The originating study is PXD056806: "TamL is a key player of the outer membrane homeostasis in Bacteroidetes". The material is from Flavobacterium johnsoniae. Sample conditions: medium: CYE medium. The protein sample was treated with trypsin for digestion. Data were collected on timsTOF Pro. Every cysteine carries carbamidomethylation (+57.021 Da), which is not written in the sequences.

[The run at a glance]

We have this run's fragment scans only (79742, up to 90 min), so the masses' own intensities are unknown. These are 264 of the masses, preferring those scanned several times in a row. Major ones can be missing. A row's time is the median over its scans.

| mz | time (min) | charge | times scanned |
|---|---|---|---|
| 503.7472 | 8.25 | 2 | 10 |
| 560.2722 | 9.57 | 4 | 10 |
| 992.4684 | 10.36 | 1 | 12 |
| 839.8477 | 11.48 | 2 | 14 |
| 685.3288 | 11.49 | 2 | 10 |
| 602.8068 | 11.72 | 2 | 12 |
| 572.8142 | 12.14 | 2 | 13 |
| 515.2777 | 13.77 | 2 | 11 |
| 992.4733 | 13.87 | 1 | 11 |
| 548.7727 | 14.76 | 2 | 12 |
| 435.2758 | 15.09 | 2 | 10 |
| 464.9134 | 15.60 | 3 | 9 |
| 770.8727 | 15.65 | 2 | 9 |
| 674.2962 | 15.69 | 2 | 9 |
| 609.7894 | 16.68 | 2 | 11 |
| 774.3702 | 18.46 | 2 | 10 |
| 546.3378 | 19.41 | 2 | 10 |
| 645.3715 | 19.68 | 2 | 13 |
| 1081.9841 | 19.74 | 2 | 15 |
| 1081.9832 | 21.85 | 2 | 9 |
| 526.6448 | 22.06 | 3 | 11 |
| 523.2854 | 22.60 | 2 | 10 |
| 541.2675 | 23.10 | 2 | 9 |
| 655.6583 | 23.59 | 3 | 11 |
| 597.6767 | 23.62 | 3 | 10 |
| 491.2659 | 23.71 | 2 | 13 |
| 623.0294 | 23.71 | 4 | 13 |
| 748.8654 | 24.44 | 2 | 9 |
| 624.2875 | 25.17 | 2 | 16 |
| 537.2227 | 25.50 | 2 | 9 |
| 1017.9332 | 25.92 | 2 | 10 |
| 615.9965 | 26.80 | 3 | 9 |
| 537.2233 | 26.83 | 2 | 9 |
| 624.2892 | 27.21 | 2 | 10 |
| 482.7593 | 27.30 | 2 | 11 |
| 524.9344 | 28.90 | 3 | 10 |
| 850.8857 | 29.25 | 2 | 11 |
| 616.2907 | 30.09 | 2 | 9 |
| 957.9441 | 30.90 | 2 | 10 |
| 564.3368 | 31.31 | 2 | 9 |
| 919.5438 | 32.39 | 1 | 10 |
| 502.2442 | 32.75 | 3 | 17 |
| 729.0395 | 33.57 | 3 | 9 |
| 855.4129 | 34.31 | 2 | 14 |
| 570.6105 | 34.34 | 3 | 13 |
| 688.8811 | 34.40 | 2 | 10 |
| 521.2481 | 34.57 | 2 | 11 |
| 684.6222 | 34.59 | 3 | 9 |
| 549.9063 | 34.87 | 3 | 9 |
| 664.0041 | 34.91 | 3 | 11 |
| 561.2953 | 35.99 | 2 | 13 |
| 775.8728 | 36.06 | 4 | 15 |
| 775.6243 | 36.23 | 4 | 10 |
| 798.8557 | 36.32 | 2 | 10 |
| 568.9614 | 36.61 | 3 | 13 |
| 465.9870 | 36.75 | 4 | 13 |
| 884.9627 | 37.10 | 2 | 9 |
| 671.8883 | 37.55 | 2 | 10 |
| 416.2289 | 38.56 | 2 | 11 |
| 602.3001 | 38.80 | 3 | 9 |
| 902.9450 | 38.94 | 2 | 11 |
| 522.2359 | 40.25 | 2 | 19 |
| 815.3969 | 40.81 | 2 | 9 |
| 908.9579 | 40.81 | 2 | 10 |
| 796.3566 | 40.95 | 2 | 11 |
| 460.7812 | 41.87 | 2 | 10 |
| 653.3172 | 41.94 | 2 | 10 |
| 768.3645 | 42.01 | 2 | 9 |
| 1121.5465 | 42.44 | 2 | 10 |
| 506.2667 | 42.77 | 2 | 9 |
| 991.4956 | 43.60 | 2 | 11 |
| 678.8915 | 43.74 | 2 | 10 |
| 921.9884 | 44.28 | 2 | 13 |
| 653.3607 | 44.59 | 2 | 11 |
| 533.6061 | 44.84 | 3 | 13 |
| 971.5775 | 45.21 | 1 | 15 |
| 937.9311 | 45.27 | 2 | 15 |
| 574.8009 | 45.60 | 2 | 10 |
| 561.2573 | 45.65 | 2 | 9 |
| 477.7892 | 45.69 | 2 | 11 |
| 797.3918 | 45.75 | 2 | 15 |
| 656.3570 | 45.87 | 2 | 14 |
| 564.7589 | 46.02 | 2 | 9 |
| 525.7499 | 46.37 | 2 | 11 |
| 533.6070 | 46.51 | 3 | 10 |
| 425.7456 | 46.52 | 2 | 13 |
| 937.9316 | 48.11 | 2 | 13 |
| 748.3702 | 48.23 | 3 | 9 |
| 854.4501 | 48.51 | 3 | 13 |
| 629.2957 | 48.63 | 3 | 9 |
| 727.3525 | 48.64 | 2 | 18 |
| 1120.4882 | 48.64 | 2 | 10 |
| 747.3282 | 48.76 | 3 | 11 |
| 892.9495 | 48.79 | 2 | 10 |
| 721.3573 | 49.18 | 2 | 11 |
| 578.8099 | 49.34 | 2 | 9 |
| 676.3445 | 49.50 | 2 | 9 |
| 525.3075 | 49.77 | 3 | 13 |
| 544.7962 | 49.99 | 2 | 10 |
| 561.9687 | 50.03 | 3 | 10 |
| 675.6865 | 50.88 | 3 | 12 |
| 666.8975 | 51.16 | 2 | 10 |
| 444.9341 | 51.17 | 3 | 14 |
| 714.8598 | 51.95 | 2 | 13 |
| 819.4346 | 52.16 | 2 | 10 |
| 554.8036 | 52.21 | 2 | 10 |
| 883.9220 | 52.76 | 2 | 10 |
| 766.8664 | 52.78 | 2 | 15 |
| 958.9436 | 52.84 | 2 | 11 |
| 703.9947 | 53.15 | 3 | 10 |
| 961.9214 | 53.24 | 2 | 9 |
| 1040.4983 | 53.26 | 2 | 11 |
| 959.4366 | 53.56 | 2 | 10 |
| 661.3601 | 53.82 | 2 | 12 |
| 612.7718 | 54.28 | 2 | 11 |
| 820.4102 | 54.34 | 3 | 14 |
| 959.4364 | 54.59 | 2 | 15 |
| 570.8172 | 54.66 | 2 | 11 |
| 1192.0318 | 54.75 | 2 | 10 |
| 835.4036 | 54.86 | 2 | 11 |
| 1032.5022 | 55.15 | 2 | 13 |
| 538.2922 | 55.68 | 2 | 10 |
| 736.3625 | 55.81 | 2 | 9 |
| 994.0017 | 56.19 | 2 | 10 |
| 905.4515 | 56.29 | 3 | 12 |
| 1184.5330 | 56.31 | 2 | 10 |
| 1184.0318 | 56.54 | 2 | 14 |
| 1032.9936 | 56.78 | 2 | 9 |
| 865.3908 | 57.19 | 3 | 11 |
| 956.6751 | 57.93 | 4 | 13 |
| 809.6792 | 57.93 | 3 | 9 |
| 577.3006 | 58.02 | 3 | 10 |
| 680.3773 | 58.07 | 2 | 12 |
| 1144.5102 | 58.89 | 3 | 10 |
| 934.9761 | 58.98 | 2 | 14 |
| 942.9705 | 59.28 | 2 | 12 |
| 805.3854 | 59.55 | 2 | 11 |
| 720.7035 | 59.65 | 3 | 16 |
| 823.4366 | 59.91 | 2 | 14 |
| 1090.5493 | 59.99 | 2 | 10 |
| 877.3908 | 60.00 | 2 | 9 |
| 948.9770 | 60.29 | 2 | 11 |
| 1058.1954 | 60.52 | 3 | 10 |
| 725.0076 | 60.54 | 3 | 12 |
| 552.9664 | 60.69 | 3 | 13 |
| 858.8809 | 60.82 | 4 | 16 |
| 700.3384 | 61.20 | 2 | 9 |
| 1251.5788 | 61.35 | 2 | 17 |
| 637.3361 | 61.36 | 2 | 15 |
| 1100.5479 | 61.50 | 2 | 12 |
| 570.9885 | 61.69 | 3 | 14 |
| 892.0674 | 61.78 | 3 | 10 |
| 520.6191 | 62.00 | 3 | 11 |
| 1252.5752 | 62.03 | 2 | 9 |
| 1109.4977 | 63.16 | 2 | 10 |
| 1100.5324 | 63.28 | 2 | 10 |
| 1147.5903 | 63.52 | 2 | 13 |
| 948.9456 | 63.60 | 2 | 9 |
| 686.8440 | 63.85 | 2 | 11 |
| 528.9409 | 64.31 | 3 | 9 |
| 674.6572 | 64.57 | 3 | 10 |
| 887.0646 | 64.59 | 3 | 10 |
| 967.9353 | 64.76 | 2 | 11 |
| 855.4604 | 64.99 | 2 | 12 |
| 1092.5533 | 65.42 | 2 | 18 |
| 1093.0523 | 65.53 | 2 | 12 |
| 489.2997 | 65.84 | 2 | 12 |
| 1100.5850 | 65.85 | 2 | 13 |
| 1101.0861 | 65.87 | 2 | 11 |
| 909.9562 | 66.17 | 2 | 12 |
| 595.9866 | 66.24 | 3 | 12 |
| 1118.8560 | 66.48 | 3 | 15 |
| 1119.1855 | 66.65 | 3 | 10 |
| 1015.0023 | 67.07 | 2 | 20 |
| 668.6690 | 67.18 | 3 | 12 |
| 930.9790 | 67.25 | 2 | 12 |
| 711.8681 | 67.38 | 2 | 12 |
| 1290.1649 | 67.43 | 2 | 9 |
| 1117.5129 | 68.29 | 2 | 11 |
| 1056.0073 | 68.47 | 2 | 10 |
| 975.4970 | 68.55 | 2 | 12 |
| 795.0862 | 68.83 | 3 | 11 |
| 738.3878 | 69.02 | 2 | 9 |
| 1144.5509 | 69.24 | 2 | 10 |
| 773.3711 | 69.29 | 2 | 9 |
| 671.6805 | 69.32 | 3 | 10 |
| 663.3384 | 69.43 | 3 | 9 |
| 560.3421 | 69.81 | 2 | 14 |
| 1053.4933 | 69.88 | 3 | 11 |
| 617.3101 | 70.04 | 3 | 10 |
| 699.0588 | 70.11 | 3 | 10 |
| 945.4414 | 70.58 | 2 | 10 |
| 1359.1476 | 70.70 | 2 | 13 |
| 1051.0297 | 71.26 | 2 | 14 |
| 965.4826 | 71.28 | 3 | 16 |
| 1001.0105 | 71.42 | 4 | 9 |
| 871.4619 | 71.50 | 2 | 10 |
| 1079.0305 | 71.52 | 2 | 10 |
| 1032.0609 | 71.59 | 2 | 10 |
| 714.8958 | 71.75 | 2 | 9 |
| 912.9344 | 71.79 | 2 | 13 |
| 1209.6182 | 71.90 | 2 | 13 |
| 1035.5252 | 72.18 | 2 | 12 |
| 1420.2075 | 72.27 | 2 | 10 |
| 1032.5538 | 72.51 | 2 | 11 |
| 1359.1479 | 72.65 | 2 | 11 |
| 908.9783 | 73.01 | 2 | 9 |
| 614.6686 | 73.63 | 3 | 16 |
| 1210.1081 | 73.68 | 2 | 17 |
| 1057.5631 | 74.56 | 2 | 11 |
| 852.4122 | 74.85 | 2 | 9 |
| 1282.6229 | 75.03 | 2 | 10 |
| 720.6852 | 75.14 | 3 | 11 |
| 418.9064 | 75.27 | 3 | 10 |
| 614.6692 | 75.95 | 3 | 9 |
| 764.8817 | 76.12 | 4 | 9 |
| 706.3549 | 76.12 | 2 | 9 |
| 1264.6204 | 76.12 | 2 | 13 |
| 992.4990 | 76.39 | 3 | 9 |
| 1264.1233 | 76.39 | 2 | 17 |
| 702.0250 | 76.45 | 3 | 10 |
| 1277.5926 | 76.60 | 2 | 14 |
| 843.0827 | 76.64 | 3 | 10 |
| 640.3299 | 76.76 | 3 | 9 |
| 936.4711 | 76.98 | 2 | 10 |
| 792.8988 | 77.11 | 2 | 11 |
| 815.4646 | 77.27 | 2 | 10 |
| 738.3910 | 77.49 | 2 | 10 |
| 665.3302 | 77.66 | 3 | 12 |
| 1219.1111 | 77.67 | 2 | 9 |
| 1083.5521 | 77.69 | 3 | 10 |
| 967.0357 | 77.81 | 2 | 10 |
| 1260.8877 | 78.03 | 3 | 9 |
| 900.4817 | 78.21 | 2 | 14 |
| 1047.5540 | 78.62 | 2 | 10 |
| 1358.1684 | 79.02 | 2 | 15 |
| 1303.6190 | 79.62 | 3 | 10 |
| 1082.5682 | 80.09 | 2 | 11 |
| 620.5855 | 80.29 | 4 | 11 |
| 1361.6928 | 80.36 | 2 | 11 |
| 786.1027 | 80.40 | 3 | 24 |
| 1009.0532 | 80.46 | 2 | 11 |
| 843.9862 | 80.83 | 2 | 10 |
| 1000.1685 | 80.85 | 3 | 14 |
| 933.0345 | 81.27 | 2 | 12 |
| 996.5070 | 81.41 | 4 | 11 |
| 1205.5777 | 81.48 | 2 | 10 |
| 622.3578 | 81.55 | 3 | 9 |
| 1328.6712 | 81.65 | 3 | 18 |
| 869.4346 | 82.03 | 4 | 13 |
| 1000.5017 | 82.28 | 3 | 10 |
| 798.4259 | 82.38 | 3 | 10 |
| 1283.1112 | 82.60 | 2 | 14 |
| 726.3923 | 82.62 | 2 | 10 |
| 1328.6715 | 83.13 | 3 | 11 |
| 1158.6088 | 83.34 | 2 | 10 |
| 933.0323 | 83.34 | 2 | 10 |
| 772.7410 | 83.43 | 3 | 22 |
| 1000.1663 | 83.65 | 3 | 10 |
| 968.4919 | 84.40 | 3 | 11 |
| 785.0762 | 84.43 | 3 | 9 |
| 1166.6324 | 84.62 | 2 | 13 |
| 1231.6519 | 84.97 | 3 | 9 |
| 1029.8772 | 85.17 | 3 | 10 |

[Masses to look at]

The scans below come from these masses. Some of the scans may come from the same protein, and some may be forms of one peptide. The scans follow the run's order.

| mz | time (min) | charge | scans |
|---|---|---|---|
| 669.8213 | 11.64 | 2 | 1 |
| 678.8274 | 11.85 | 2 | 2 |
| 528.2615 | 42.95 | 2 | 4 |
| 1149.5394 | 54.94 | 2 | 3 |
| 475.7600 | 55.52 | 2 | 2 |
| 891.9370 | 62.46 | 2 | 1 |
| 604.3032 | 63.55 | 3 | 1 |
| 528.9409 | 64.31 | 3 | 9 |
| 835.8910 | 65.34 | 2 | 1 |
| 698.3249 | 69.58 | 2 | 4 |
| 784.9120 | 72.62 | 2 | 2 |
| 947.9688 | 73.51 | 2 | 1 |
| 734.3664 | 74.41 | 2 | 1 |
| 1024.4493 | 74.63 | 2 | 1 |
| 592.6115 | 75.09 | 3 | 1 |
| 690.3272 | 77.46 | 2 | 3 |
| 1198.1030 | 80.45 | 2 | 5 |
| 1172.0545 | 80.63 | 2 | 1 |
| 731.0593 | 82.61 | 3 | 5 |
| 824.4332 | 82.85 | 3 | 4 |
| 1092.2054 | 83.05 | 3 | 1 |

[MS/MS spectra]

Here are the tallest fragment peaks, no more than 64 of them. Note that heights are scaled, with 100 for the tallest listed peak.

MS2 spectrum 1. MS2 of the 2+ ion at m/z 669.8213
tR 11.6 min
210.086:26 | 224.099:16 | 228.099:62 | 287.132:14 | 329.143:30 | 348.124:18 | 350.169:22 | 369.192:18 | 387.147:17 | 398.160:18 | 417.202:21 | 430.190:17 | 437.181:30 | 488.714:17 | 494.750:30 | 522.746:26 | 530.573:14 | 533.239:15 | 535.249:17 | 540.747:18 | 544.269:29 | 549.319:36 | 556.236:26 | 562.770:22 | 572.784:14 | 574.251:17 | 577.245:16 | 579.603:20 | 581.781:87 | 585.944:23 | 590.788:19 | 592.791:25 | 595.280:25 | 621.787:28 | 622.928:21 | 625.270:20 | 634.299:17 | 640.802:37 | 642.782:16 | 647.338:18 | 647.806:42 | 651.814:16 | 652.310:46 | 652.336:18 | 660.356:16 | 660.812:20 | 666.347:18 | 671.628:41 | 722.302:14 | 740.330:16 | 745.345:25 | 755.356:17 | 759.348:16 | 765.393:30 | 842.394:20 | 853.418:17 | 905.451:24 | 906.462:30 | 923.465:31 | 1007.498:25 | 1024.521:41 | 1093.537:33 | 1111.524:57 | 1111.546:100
Assigned peaks: 549.319 -> y5 | 765.393 -> y7 | 923.465 -> y9 | 1024.521 -> y10 | 1111.546 -> y11 | 590.788 -> y12++ | 228.099 -> b3 | 574.251 -> b7 | 905.451 -> y9-H2O | 1007.498 -> y10-NH3 | 1093.537 -> y11-H2O | 581.781 -> y12-H2O++ | 210.086 -> b3-H2O | 398.160 -> b5-H2O | 556.236 -> b7-H2O | 660.812 -> prec-H2O++ | 329.143 -> AS[Dehydrated]ST internal
What it could be:
- SAS[Dehydrated]STASTDTTLSK [30%]
- S[Dehydrated]ASSTASTDTTLSK [5%]
The site of the modification is ambiguous.
Protein: Lipocalin-like domain-containing protein (SAMN05444388_103242, A0A1M5KWN4), if the peptide is right

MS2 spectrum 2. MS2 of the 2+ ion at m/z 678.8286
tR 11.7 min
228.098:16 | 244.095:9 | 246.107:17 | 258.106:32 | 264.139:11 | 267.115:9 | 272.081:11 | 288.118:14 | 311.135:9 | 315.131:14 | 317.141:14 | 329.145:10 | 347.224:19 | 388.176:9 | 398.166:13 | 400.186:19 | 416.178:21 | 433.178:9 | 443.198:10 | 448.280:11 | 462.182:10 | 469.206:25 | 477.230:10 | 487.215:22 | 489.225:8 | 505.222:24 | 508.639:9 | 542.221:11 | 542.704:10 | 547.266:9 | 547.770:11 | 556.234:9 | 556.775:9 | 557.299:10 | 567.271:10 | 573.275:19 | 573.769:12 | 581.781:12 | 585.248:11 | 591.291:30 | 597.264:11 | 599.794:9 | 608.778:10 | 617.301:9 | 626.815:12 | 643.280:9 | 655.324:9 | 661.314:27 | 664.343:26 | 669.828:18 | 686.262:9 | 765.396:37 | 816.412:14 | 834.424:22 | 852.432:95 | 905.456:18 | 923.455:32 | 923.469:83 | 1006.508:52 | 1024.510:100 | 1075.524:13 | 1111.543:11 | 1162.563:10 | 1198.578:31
Assigned peaks: 347.224 -> y3 | 448.280 -> y4 | 664.343 -> y6 | 765.396 -> y7 | 852.432 -> y8 | 923.469 -> y9 | 1024.510 -> y10 | 1111.543 -> y11 | 1198.578 -> y12 | 599.794 -> y12++ | 246.107 -> b3 | 505.222 -> b6 | 834.424 -> y8-H2O | 905.456 -> y9-H2O | 1006.508 -> y10-H2O | 547.266 -> y11-H2O++ | 547.770 -> y11-NH3++ | 591.291 -> y12-NH3++ | 228.098 -> b3-H2O | 315.131 -> b4-H2O | 416.178 -> b5-H2O | 487.215 -> b6-H2O | 477.230 -> a6 | 669.828 -> prec-H2O++
What it could be:
- SASSTASTDTTLSK [99%]
Protein: Lipocalin-like domain-containing protein (SAMN05444388_103242, A0A1M5KWN4)

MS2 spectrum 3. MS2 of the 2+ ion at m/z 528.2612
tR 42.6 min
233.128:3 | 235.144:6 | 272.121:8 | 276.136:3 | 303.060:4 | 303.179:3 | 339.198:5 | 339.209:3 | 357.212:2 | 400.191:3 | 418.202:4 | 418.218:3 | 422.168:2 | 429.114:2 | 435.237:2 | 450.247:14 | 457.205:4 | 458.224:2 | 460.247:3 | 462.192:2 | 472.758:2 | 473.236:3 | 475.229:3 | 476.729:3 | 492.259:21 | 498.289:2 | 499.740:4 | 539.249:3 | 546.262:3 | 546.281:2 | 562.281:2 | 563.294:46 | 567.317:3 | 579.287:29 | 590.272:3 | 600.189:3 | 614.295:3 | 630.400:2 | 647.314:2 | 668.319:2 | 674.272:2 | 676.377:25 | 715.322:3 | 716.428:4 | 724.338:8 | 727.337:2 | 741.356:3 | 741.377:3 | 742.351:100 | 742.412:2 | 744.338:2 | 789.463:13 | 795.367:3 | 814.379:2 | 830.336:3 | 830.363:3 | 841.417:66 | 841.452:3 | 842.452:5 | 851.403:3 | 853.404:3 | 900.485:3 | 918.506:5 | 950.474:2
Assigned peaks: 303.179 -> y2 | 450.247 -> y3 | 579.287 -> y4 | 742.351 -> y5 | 841.417 -> y6 | 276.136 -> FQ internal | 539.249 -> VYQ[Deamidated]F internal
What it could be:
- DVVYQ[Deamidated]FQR [99%]
Protein: Lipocalin-like domain-containing protein (SAMN05444388_103242, A0A1M5KWN4)

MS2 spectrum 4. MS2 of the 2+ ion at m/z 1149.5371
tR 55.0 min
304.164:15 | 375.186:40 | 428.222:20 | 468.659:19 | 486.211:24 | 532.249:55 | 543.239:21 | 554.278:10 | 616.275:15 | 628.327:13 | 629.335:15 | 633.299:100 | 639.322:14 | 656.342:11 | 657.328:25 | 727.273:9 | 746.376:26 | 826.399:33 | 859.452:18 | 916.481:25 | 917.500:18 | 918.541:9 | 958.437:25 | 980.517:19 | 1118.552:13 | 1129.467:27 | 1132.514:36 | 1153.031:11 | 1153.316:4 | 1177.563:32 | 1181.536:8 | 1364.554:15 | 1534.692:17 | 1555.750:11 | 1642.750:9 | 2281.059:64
Assigned peaks: 304.164 -> y2 | 532.249 -> y4 | 633.299 -> y5 | 746.376 -> y6 | 859.452 -> y7 | 916.481 -> y8 | 1177.563 -> y10 | 1642.750 -> y14 | 486.211 -> b4 | 543.239 -> b5 | 958.437 -> b9 | 616.275 -> y5-NH3 | 826.399 -> b8-H2O | 1364.554 -> b12-H2O | 1534.692 -> b14-H2O
What it could be:
- EQVEGISTNYNM[Oxidation]GLITNNER [99%]
Protein: DNA-directed RNA polymerase subunit beta' (rpoC, A5FIJ4)

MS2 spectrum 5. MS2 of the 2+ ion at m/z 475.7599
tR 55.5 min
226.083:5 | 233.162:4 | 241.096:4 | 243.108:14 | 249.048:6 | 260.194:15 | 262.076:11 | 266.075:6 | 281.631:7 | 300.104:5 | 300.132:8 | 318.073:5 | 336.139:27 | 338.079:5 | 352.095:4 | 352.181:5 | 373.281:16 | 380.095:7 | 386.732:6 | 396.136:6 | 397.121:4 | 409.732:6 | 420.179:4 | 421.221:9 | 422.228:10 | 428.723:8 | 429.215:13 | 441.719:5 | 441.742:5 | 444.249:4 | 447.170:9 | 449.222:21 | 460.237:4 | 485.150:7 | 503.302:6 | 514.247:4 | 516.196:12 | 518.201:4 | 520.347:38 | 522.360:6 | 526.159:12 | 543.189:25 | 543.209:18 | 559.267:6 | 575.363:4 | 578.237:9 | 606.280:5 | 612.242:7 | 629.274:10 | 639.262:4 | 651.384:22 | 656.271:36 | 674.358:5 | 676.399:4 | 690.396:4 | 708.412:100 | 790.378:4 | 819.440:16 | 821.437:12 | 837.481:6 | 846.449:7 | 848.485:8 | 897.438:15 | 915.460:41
Assigned peaks: 260.194 -> y2 | 373.281 -> y3 | 520.347 -> y4 | 651.384 -> y5 | 708.412 -> y6 | 243.108 -> b2 | 300.132 -> b3 | 578.237 -> b5 | 819.440 -> y7-NH3 | 226.083 -> b2-NH3 | 336.139 -> GMF internal | 449.222 -> GMFI internal
What it could be:
- NQGMFILK [99%]
Protein: Lipocalin-like domain-containing protein (SAMN05444388_103242, A0A1M5KWN4)

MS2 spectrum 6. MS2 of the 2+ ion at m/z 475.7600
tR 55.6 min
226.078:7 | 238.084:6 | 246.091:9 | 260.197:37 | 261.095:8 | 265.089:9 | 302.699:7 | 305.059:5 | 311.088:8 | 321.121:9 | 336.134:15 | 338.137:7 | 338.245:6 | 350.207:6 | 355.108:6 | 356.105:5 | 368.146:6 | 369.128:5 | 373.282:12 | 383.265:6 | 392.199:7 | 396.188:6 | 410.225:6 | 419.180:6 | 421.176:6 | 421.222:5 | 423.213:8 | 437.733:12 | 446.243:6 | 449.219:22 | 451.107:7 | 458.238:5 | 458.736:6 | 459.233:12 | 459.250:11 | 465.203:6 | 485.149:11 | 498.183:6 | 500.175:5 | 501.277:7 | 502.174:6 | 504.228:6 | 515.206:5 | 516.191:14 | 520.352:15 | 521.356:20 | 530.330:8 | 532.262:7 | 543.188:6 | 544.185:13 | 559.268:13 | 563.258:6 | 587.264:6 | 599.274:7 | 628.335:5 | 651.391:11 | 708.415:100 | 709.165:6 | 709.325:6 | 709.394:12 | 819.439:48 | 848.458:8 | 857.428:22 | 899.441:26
The same precursor as scan 5 and at about the same time. The peaks in common include scan 5's y2, y3, y4, y5 and y6.
Assigned peaks: 260.197 -> y2 | 373.282 -> y3 | 520.352 -> y4 | 651.391 -> y5 | 708.415 -> y6 | 819.439 -> y7-NH3 | 410.225 -> y7-NH3++ | 392.199 -> MFI internal
What it could be:
- NQGMFILK [99%]
Protein: Lipocalin-like domain-containing protein (SAMN05444388_103242, A0A1M5KWN4)

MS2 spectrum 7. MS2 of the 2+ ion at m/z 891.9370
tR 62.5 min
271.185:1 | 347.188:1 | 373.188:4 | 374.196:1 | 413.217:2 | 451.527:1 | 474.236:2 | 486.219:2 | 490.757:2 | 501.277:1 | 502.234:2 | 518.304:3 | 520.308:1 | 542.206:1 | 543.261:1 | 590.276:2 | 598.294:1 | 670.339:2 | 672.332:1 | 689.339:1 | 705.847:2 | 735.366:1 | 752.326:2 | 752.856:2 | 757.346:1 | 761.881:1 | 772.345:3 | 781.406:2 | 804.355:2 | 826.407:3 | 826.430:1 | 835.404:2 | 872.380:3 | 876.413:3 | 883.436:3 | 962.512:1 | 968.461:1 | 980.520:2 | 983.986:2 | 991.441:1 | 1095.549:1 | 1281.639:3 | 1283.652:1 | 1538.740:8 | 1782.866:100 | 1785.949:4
Assigned peaks: 518.304 -> y4 | 980.520 -> y8 | 490.757 -> y8++ | 1095.549 -> y9 | 1281.639 -> y11 | 705.847 -> y12++ | 1538.740 -> y13 | 826.407 -> y14++ | 373.188 -> b3 | 502.234 -> b4 | 501.277 -> y4-NH3 | 962.512 -> y8-H2O | 872.380 -> b8-H2O | 474.236 -> a4 | 883.436 -> prec-NH3++ | 1782.866 -> prec
What it could be:
- MLQESVDSLFDNTRK [99%]
Protein: DNA-directed RNA polymerase subunit beta' (rpoC, A5FIJ4)

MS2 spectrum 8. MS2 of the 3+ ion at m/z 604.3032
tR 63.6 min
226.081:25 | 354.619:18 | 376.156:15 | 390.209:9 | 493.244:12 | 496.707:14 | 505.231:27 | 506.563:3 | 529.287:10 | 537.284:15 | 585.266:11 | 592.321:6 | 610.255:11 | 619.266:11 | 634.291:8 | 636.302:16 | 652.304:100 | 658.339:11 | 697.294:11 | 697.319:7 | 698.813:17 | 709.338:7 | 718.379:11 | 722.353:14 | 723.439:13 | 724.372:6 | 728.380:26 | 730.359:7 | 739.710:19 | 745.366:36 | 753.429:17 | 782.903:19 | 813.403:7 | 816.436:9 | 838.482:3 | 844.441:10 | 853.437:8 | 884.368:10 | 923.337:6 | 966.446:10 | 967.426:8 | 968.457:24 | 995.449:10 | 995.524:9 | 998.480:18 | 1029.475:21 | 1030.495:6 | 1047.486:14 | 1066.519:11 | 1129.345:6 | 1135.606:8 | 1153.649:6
Assigned peaks: 390.209 -> y3 | 505.231 -> y4 | 652.304 -> y5 | 1066.519 -> y9 | 529.287 -> b4 | 658.339 -> b5 | 745.366 -> b6 | 844.441 -> b7 | 634.291 -> y5-H2O | 697.319 -> y12-NH3++ | 1029.475 -> b9-NH3 | 816.436 -> a7
What it could be:
- RMLQESVDSLFDNTR [90%]
Protein: DNA-directed RNA polymerase subunit beta' (rpoC, A5FIJ4)

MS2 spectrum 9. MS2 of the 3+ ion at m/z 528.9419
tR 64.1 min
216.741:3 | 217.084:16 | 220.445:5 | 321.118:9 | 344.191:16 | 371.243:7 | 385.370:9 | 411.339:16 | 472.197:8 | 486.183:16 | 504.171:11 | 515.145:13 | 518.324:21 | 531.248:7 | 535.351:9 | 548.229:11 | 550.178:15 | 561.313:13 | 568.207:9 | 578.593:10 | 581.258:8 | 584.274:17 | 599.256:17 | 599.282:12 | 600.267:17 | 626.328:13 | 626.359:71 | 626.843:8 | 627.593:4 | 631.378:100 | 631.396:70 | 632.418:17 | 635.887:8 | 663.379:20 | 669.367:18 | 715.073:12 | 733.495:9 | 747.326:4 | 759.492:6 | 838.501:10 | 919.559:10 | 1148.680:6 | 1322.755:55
Assigned peaks: 631.396 -> y5 | 759.492 -> y6 | 518.324 -> y8++ | 626.359 -> y10++ | 1322.755 -> y11 | 486.183 -> b5-CH4SO
What it could be:
- DM[Oxidation]ASELYKPFVIR [90%]
Protein: DNA-directed RNA polymerase subunit beta' (rpoC, A5FIJ4)

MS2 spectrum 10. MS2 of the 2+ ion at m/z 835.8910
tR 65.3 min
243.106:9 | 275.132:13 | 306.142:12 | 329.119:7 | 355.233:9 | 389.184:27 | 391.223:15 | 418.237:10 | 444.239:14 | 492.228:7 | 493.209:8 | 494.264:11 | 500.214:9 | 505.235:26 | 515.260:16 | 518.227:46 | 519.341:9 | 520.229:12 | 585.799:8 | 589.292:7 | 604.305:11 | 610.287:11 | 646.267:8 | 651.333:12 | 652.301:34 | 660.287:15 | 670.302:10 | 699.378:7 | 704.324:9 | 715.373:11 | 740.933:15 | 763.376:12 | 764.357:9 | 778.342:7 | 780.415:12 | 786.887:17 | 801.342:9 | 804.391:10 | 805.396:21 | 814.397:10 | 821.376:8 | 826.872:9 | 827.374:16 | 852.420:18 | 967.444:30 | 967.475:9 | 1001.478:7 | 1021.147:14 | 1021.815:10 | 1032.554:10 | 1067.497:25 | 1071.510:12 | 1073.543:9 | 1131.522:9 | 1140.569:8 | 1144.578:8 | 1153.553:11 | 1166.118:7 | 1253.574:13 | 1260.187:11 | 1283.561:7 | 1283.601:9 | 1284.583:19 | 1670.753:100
Relative to scan 8, the neutral mass is about 140.12 Da lighter. The peaks in common include scan 8's y4 and y5. Moved by the same mass: that scan's b5 to 518.227 (b4 here), b7 to 704.324 (b6 here).
Assigned peaks: 505.235 -> y4 | 652.301 -> y5 | 852.420 -> y7 | 967.444 -> y8 | 1153.553 -> y10 | 389.184 -> b3 | 518.227 -> b4 | 704.324 -> b6 | 500.214 -> b4-H2O | 801.342 -> b7-H2O | 826.872 -> prec-H2O++ | 827.374 -> prec-NH3++ | 1670.753 -> prec
What it could be:
- M[Oxidation]LQESVDSLFDNTR [90%]
Protein: DNA-directed RNA polymerase subunit beta' (rpoC, A5FIJ4)

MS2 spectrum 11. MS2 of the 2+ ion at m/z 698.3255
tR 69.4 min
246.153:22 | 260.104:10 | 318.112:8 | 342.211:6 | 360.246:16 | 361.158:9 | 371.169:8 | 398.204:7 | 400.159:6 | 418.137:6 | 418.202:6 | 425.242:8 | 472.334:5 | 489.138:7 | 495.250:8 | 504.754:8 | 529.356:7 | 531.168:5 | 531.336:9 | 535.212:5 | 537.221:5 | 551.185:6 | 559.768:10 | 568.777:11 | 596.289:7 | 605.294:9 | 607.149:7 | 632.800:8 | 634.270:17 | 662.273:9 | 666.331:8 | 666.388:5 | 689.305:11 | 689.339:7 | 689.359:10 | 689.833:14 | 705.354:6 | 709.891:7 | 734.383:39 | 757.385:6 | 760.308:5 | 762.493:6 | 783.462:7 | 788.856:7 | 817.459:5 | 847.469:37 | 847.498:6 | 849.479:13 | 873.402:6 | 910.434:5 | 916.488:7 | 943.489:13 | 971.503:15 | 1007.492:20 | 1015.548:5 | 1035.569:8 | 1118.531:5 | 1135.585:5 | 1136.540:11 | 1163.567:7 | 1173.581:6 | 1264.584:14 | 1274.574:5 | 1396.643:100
Assigned peaks: 246.153 -> y2 | 734.383 -> y6 | 847.469 -> y7 | 1007.492 -> y8 | 1136.540 -> y9 | 568.777 -> y9++ | 1264.584 -> y11 | 632.800 -> y11++ | 260.104 -> b3 | 662.273 -> b6 | 342.211 -> y3-NH3 | 495.250 -> y8-H2O++ | 1118.531 -> y9-H2O | 559.768 -> y9-H2O++ | 531.168 -> b5-H2O | 689.305 -> prec-H2O++ | 418.137 -> GAEC internal
What it could be:
- MGAECIM[Oxidation]DLLAR [99%]
Protein: DNA-directed RNA polymerase subunit beta' (rpoC, A5FIJ4)

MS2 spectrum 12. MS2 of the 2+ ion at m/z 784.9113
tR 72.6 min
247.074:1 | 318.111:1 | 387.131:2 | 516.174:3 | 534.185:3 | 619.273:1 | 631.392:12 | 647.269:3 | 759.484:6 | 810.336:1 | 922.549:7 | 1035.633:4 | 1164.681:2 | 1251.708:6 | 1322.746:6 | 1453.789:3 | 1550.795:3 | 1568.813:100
Relative to scan 9, the neutral mass is about 16.00 Da lighter. Shared peaks include scan 9's y5, y6 and y11.
Assigned peaks: 631.392 -> y5 | 759.484 -> y6 | 922.549 -> y7 | 1035.633 -> y8 | 1164.681 -> y9 | 1251.708 -> y10 | 1322.746 -> y11 | 1453.789 -> y12 | 247.074 -> b2 | 318.111 -> b3 | 534.185 -> b5 | 647.269 -> b6 | 810.336 -> b7 | 387.131 -> b4-H2O | 516.174 -> b5-H2O | 619.273 -> a6 | 1568.813 -> prec
What it could be:
- DMASELYKPFVIR [99%]
Protein: DNA-directed RNA polymerase subunit beta' (rpoC, A5FIJ4)

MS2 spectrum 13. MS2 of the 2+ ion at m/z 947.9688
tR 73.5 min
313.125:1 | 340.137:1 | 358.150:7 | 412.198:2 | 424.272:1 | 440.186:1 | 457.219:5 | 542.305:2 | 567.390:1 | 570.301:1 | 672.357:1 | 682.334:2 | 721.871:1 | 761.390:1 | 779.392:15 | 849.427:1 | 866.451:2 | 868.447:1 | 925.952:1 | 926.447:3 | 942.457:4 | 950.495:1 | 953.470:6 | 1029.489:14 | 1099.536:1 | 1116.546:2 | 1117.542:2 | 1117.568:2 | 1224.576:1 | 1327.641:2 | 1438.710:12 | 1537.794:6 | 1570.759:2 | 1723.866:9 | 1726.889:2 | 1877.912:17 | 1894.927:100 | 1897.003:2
Assigned peaks: 682.334 -> y6 | 779.392 -> y7 | 942.457 -> y8 | 1029.489 -> y9 | 1438.710 -> y13 | 1537.794 -> y14 | 1723.866 -> y15 | 358.150 -> b3 | 457.219 -> b4 | 570.301 -> b5 | 866.451 -> b8 | 1116.546 -> b10 | 1224.576 -> y11-H2O | 340.137 -> b3-H2O | 849.427 -> b8-NH3 | 542.305 -> a5 | 1894.927 -> prec | 1117.542 -> b10 iso1
What it could be:
- GNWVLT[Dehydrated]NVSYPGSDYIK [75%]
Protein: Lipocalin-like domain-containing protein (SAMN05444388_103242, A0A1M5KWN4), if the peptide is right

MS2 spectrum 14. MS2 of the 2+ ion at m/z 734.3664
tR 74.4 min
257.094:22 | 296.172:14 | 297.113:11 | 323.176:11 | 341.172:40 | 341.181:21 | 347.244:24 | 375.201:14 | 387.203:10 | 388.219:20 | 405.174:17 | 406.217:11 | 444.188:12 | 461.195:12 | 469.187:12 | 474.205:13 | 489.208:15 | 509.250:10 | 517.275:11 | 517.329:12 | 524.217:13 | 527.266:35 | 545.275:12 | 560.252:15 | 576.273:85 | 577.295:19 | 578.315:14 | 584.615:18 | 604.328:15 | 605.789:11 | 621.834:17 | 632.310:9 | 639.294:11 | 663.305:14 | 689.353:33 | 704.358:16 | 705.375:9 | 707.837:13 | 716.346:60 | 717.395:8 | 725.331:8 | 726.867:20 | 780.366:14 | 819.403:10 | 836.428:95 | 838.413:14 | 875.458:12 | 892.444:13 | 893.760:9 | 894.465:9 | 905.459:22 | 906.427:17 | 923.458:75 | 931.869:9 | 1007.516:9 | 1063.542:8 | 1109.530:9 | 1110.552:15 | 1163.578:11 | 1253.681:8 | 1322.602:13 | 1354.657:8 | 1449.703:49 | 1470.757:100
Assigned peaks: 375.201 -> y3 | 576.273 -> y5 | 689.353 -> y6 | 836.428 -> y7 | 923.458 -> y8 | 1109.530 -> y9 | 605.789 -> y10++ | 1354.657 -> y12 | 545.275 -> b5 | 632.310 -> b6 | 892.444 -> b8 | 819.403 -> y7-NH3 | 905.459 -> y8-H2O | 906.427 -> y8-NH3 | 341.181 -> b4-H2O | 527.266 -> b5-H2O | 517.275 -> a5
What it could be:
- IGSTWSFISNNNK [99%]
Protein: Lipocalin-like domain-containing protein (SAMN05444388_103242, A0A1M5KWN4)

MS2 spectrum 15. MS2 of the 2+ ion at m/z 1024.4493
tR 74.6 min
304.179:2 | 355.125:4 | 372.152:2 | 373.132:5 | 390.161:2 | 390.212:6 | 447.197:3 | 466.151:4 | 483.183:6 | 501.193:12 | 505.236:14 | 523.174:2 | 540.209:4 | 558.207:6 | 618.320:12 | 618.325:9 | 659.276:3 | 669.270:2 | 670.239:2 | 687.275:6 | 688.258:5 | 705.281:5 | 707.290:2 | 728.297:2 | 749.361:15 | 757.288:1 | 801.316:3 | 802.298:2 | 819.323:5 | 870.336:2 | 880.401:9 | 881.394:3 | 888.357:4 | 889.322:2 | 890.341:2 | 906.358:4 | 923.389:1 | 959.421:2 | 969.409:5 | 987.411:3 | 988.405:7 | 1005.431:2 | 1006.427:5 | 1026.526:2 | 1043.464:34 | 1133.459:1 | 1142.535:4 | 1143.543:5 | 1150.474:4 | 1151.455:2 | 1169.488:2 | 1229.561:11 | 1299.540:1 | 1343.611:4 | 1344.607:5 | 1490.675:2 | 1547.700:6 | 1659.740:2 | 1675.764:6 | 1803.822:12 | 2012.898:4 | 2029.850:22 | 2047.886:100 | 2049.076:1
Assigned peaks: 390.212 -> y4 | 505.236 -> y5 | 618.320 -> y6 | 749.361 -> y7 | 880.401 -> y8 | 1043.464 -> y9 | 1142.535 -> y10 | 1229.561 -> y11 | 1343.611 -> y12 | 1490.675 -> y13 | 1547.700 -> y14 | 1675.764 -> y15 | 1803.822 -> y16 | 373.132 -> b3 | 501.193 -> b4 | 558.207 -> b5 | 705.281 -> b6 | 819.323 -> b7 | 906.358 -> b8 | 1005.431 -> b9 | 1299.540 -> b11 | 355.125 -> b3-H2O | 483.183 -> b4-H2O | 540.209 -> b5-H2O | 687.275 -> b6-H2O | 688.258 -> b6-NH3 | 801.316 -> b7-H2O | 802.298 -> b7-NH3 | 888.357 -> b8-H2O | 889.322 -> b8-NH3 | 987.411 -> b9-H2O | 988.405 -> b9-NH3 | 1150.474 -> b10-H2O | 1151.455 -> b10-NH3 | 2047.886 -> prec | 372.152 -> DQQ internal | 447.197 -> QGFN internal | 1143.543 -> y10 iso1 | 1344.607 -> y12 iso1
What it could be:
- EDQQGFNSVYMMLDSGAR [99%]
Protein: DNA-directed RNA polymerase subunit beta' (rpoC, A5FIJ4)

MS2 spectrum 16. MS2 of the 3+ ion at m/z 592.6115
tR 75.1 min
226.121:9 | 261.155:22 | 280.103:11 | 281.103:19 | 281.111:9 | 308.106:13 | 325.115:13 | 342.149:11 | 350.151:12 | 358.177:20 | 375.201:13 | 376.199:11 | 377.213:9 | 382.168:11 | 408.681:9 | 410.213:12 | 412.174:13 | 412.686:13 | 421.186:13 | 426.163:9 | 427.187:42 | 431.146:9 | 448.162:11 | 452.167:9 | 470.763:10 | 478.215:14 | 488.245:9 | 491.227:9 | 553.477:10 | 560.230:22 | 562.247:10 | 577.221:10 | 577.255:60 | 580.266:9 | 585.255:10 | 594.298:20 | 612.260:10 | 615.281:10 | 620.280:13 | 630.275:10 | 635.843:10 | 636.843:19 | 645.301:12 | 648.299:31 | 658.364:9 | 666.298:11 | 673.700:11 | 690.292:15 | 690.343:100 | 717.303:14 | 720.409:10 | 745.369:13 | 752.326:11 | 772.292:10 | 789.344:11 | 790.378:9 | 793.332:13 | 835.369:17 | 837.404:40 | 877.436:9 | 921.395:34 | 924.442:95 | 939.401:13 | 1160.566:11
Assigned peaks: 261.155 -> y2 | 375.201 -> y3 | 577.255 -> y5 | 690.343 -> y6 | 837.404 -> y7 | 924.442 -> y8 | 308.106 -> b2 | 421.186 -> b3 | 478.215 -> b4 | 666.298 -> b6 | 939.401 -> b8 | 358.177 -> y3-NH3 | 560.230 -> y5-NH3 | 921.395 -> b8-H2O
What it could be:
- CFIGSTWSFISN[Deamidated]NNK [65%]
- CFIGSTWSFISNN[Deamidated]NK [20%]
The site of the modification is ambiguous.
Protein: Lipocalin-like domain-containing protein (SAMN05444388_103242, A0A1M5KWN4)

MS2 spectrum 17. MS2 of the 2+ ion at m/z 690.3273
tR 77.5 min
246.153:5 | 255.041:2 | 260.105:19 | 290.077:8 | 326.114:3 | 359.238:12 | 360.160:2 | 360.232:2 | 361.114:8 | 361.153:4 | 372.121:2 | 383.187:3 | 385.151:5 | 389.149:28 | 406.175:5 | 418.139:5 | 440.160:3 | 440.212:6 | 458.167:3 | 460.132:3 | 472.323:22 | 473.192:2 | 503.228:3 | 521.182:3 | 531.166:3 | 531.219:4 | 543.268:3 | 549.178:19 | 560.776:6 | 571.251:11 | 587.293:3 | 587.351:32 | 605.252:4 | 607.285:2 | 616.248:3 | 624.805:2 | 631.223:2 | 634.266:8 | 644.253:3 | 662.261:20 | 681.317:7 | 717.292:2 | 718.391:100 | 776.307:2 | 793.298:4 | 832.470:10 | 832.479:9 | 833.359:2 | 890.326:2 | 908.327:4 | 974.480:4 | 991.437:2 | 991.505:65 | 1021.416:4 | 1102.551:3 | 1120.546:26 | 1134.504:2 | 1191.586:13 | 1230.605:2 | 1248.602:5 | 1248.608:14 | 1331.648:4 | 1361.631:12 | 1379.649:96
Relative to scan 11, this peptide measures about 16.00 Da lighter. Shared peaks include scan 11's b3, b6 and y2. Shifted by that mass, divided by the ion's charge: scan 11's y6 to 718.391, y8 to 991.505, y9 to 1120.546, y9++ to 560.776, y11 to 1248.608.
Assigned peaks: 246.153 -> y2 | 359.238 -> y3 | 472.323 -> y4 | 587.351 -> y5 | 718.391 -> y6 | 991.505 -> y8 | 1120.546 -> y9 | 560.776 -> y9++ | 1191.586 -> y10 | 1248.608 -> y11 | 624.805 -> y11++ | 260.105 -> b3 | 389.149 -> b4 | 549.178 -> b5 | 662.261 -> b6 | 793.298 -> b7 | 908.327 -> b8 | 1021.416 -> b9 | 1134.504 -> b10 | 974.480 -> y8-NH3 | 587.293 -> y10-H2O++ | 1230.605 -> y11-H2O | 531.166 -> b5-H2O | 644.253 -> b6-H2O | 890.326 -> b8-H2O | 361.153 -> a4 | 521.182 -> a5 | 634.266 -> a6 | 681.317 -> prec-H2O++ | 1379.649 -> prec | 360.160 -> IMD internal | 361.114 -> AEC internal | 418.139 -> GAEC internal
What it could be:
- MGAECIMDLLAR [99%]
Protein: DNA-directed RNA polymerase subunit beta' (rpoC, A5FIJ4)

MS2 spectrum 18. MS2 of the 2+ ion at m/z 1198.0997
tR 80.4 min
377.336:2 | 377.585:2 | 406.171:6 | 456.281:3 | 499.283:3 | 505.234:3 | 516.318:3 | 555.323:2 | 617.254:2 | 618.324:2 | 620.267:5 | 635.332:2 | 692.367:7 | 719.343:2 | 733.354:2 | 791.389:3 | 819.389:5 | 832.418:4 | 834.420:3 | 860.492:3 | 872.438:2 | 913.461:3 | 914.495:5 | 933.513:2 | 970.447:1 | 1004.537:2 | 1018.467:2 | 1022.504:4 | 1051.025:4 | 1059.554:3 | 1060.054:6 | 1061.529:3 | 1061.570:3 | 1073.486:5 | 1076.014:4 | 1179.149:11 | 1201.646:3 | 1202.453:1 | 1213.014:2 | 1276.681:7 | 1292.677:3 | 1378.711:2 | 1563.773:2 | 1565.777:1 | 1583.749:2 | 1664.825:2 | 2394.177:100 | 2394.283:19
Assigned peaks: 692.367 -> y6 | 933.513 -> y8 | 1004.537 -> y9 | 1276.681 -> y12 | 1563.773 -> y14 | 1059.554 -> y19++ | 406.171 -> b3 | 505.234 -> b4 | 618.324 -> b5 | 733.354 -> b6 | 832.418 -> b7 | 1051.025 -> y19-NH3++ | 1060.054 -> y19++ iso1
What it could be:
- YNQVIDVWTSANAQLTELAMK [99%]
Protein: DNA-directed RNA polymerase subunit beta' (rpoC, A5FIJ4)

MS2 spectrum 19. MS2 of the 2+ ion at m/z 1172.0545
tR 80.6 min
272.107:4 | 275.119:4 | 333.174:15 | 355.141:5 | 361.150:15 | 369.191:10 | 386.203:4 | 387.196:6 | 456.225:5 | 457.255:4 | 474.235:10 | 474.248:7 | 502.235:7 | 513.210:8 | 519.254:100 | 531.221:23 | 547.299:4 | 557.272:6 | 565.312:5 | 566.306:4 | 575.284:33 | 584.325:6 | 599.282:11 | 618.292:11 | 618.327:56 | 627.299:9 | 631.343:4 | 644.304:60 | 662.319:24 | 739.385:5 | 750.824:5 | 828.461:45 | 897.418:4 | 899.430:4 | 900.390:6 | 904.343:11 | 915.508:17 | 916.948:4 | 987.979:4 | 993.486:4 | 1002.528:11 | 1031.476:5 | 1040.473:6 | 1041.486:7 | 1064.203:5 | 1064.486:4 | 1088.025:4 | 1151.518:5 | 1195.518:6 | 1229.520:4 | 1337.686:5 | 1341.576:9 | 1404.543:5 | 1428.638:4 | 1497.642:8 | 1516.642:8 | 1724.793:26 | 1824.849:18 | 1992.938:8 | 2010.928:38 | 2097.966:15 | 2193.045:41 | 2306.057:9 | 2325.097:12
Assigned peaks: 333.174 -> y3 | 519.254 -> y4 | 618.327 -> y5 | 828.461 -> y7 | 915.508 -> y8 | 1002.528 -> y9 | 1337.686 -> y12 | 361.150 -> b4 | 474.235 -> b5 | 575.284 -> b6 | 662.319 -> b7 | 1341.576 -> b13 | 1428.638 -> b14 | 1824.849 -> b18 | 2010.928 -> b19 | 2097.966 -> b20 | 502.235 -> y4-NH3 | 272.107 -> b3-H2O | 456.225 -> b5-H2O | 557.272 -> b6-H2O | 644.304 -> b7-H2O | 1497.642 -> b15-H2O | 1992.938 -> b19-H2O | 2193.045 -> b21-H2O
What it could be:
- GTMALTSPSCTSFSSPIVWSIN [99%]
Protein: Lipocalin-like domain-containing protein (SAMN05444388_103242, A0A1M5KWN4)

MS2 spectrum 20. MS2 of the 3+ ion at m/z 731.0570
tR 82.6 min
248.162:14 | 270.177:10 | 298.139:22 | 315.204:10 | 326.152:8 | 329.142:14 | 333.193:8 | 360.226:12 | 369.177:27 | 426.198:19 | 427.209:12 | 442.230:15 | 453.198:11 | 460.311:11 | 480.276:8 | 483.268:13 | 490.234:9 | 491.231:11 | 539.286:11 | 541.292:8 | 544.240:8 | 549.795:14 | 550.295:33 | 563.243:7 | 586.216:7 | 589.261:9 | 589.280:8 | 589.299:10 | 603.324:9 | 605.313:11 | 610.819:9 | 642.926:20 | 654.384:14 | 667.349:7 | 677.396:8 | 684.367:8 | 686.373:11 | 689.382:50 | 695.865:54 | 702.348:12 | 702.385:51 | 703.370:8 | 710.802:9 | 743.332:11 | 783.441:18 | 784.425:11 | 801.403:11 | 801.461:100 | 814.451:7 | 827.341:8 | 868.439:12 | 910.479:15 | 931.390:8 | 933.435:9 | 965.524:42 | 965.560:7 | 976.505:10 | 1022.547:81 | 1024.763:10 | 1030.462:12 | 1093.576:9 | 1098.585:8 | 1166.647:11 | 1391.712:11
Assigned peaks: 248.162 -> y2 | 460.311 -> y4 | 689.382 -> y6 | 965.524 -> y8 | 483.268 -> y8++ | 1022.547 -> y9 | 1093.576 -> y10 | 695.865 -> y13++ | 360.226 -> b3 | 603.324 -> b5 | 702.385 -> b6 | 801.461 -> b7 | 1098.585 -> b10 | 684.367 -> b6-H2O | 783.441 -> b7-H2O | 784.425 -> b7-NH3 | 298.139 -> PEA internal | 369.177 -> PEAA internal | 426.198 -> PEAAG internal | 442.230 -> NEVV internal | 589.261 -> PEAAGY internal
What it could be:
- VLFNEVVPEAAGYINDVLTK [99%]
Protein: DNA-directed RNA polymerase subunit beta' (rpoC, A5FIJ4)

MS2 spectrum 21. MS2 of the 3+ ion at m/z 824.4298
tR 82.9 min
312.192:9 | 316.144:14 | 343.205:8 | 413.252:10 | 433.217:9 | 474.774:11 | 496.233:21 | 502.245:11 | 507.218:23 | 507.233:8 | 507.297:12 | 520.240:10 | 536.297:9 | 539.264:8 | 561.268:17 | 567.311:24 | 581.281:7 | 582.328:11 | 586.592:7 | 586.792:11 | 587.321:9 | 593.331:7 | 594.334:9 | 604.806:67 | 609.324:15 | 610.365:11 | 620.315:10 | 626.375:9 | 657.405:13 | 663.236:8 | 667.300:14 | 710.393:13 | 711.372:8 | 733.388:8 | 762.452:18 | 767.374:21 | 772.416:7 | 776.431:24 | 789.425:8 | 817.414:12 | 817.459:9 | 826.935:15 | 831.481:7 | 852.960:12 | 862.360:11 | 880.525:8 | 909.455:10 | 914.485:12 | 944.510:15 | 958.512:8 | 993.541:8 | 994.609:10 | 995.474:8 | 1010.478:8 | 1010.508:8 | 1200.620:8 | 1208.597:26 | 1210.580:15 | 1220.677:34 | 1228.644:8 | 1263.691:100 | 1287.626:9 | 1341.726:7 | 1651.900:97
Assigned peaks: 507.218 -> y4 | 620.315 -> y5 | 767.374 -> y6 | 909.455 -> y8 | 1010.508 -> y9 | 1208.597 -> y11 | 604.806 -> y11++ | 762.452 -> b7 | 474.774 -> b9++ | 1263.691 -> b12 | 817.459 -> b16++ | 852.960 -> b17++ | 831.481 -> b8-H2O
What it could be:
- DIIGHILSVTDVPTTAAFLDNMK [90%]
Protein: DNA-directed RNA polymerase subunit beta' (rpoC, A5FIJ4)

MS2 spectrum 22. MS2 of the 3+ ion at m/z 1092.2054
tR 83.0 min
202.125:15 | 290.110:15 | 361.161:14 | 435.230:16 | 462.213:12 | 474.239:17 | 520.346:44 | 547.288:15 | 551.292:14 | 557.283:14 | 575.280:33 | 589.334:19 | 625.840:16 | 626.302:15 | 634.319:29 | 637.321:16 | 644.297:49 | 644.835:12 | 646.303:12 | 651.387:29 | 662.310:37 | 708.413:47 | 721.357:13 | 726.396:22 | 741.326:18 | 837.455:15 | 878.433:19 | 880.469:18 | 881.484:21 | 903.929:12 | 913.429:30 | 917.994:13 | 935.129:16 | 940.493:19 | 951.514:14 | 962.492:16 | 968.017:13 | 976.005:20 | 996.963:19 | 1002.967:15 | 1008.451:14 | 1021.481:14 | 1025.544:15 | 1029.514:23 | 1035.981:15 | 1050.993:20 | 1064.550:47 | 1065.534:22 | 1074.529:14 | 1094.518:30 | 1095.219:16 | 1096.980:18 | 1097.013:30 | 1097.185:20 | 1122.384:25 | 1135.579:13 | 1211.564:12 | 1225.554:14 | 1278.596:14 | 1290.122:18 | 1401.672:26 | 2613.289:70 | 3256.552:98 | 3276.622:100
Compared with scan 19, the neutral mass is about 931.50 Da heavier. The peaks in common include scan 19's b5, b6 and b7.
Assigned peaks: 520.346 -> y4 | 651.387 -> y5 | 708.413 -> y6 | 1064.550 -> y9 | 589.334 -> y10++ | 880.469 -> y15++ | 2613.289 -> y23 | 361.161 -> b4 | 474.239 -> b5 | 575.280 -> b6 | 662.310 -> b7 | 557.283 -> b6-H2O | 644.297 -> b7-H2O | 547.288 -> a6 | 634.319 -> a7
What it could be:
- GTMALTSPSCTSFSSPIVWSINNQGMFILK [90%]
Protein: Lipocalin-like domain-containing protein (SAMN05444388_103242, A0A1M5KWN4)

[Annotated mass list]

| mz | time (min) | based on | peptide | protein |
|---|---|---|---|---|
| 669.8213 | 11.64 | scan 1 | SAS[Dehydrated]STASTDTTLSK (only a guess) | Lipocalin-like domain-containing protein (A0A1M5KWN4), if the peptide is right |
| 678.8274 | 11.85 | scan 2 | SASSTASTDTTLSK | Lipocalin-like domain-containing protein (A0A1M5KWN4) |
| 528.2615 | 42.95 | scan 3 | DVVYQ[Deamidated]FQR | Lipocalin-like domain-containing protein (A0A1M5KWN4) |
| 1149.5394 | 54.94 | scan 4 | EQVEGISTNYNM[Oxidation]GLITNNER | rpoC |
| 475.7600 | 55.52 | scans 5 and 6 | NQGMFILK | Lipocalin-like domain-containing protein (A0A1M5KWN4) |
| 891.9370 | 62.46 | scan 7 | MLQESVDSLFDNTRK | rpoC |
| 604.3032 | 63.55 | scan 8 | RMLQESVDSLFDNTR | rpoC |
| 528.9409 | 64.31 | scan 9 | DM[Oxidation]ASELYKPFVIR | rpoC |
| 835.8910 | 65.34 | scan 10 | M[Oxidation]LQESVDSLFDNTR | rpoC |
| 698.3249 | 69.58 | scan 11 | MGAECIM[Oxidation]DLLAR | rpoC |
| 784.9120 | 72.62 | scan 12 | DMASELYKPFVIR | rpoC |
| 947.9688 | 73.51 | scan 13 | GNWVLT[Dehydrated]NVSYPGSDYIK (uncertain) | Lipocalin-like domain-containing protein (A0A1M5KWN4), if the peptide is right |
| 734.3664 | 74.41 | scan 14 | IGSTWSFISNNNK | Lipocalin-like domain-containing protein (A0A1M5KWN4) |
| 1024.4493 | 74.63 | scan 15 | EDQQGFNSVYMMLDSGAR | rpoC |
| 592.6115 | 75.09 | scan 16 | CFIGSTWSFISN[Deamidated]NNK (site uncertain) | Lipocalin-like domain-containing protein (A0A1M5KWN4) |
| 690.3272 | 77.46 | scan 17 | MGAECIMDLLAR | rpoC |
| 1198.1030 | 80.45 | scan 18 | YNQVIDVWTSANAQLTELAMK | rpoC |
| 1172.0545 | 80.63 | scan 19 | GTMALTSPSCTSFSSPIVWSIN | Lipocalin-like domain-containing protein (A0A1M5KWN4) |
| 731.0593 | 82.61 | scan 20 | VLFNEVVPEAAGYINDVLTK | rpoC |
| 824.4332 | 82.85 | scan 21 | DIIGHILSVTDVPTTAAFLDNMK | rpoC |
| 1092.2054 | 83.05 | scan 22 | GTMALTSPSCTSFSSPIVWSINNQGMFILK | Lipocalin-like domain-containing protein (A0A1M5KWN4) |

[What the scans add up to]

- Scans 2, 3, 5, 6, 14, 16, 19 and 22: 7 peptides of Lipocalin-like domain-containing protein (SAMN05444388_103242, A0A1M5KWN4). These scans cover residues 19-32, 71-115 and 156-163 of its 165 residues. Scans 1 and 13 may belong here too.
- Scans 4, 7, 8, 9, 10, 11, 12, 15, 17, 18, 20 and 21: 10 peptides of DNA-directed RNA polymerase subunit beta' (rpoC, A5FIJ4). These scans cover residues 197-208, 318-333, 392-404, 599-618, 623-645, 679-719 and 723-740 of its 1436 residues.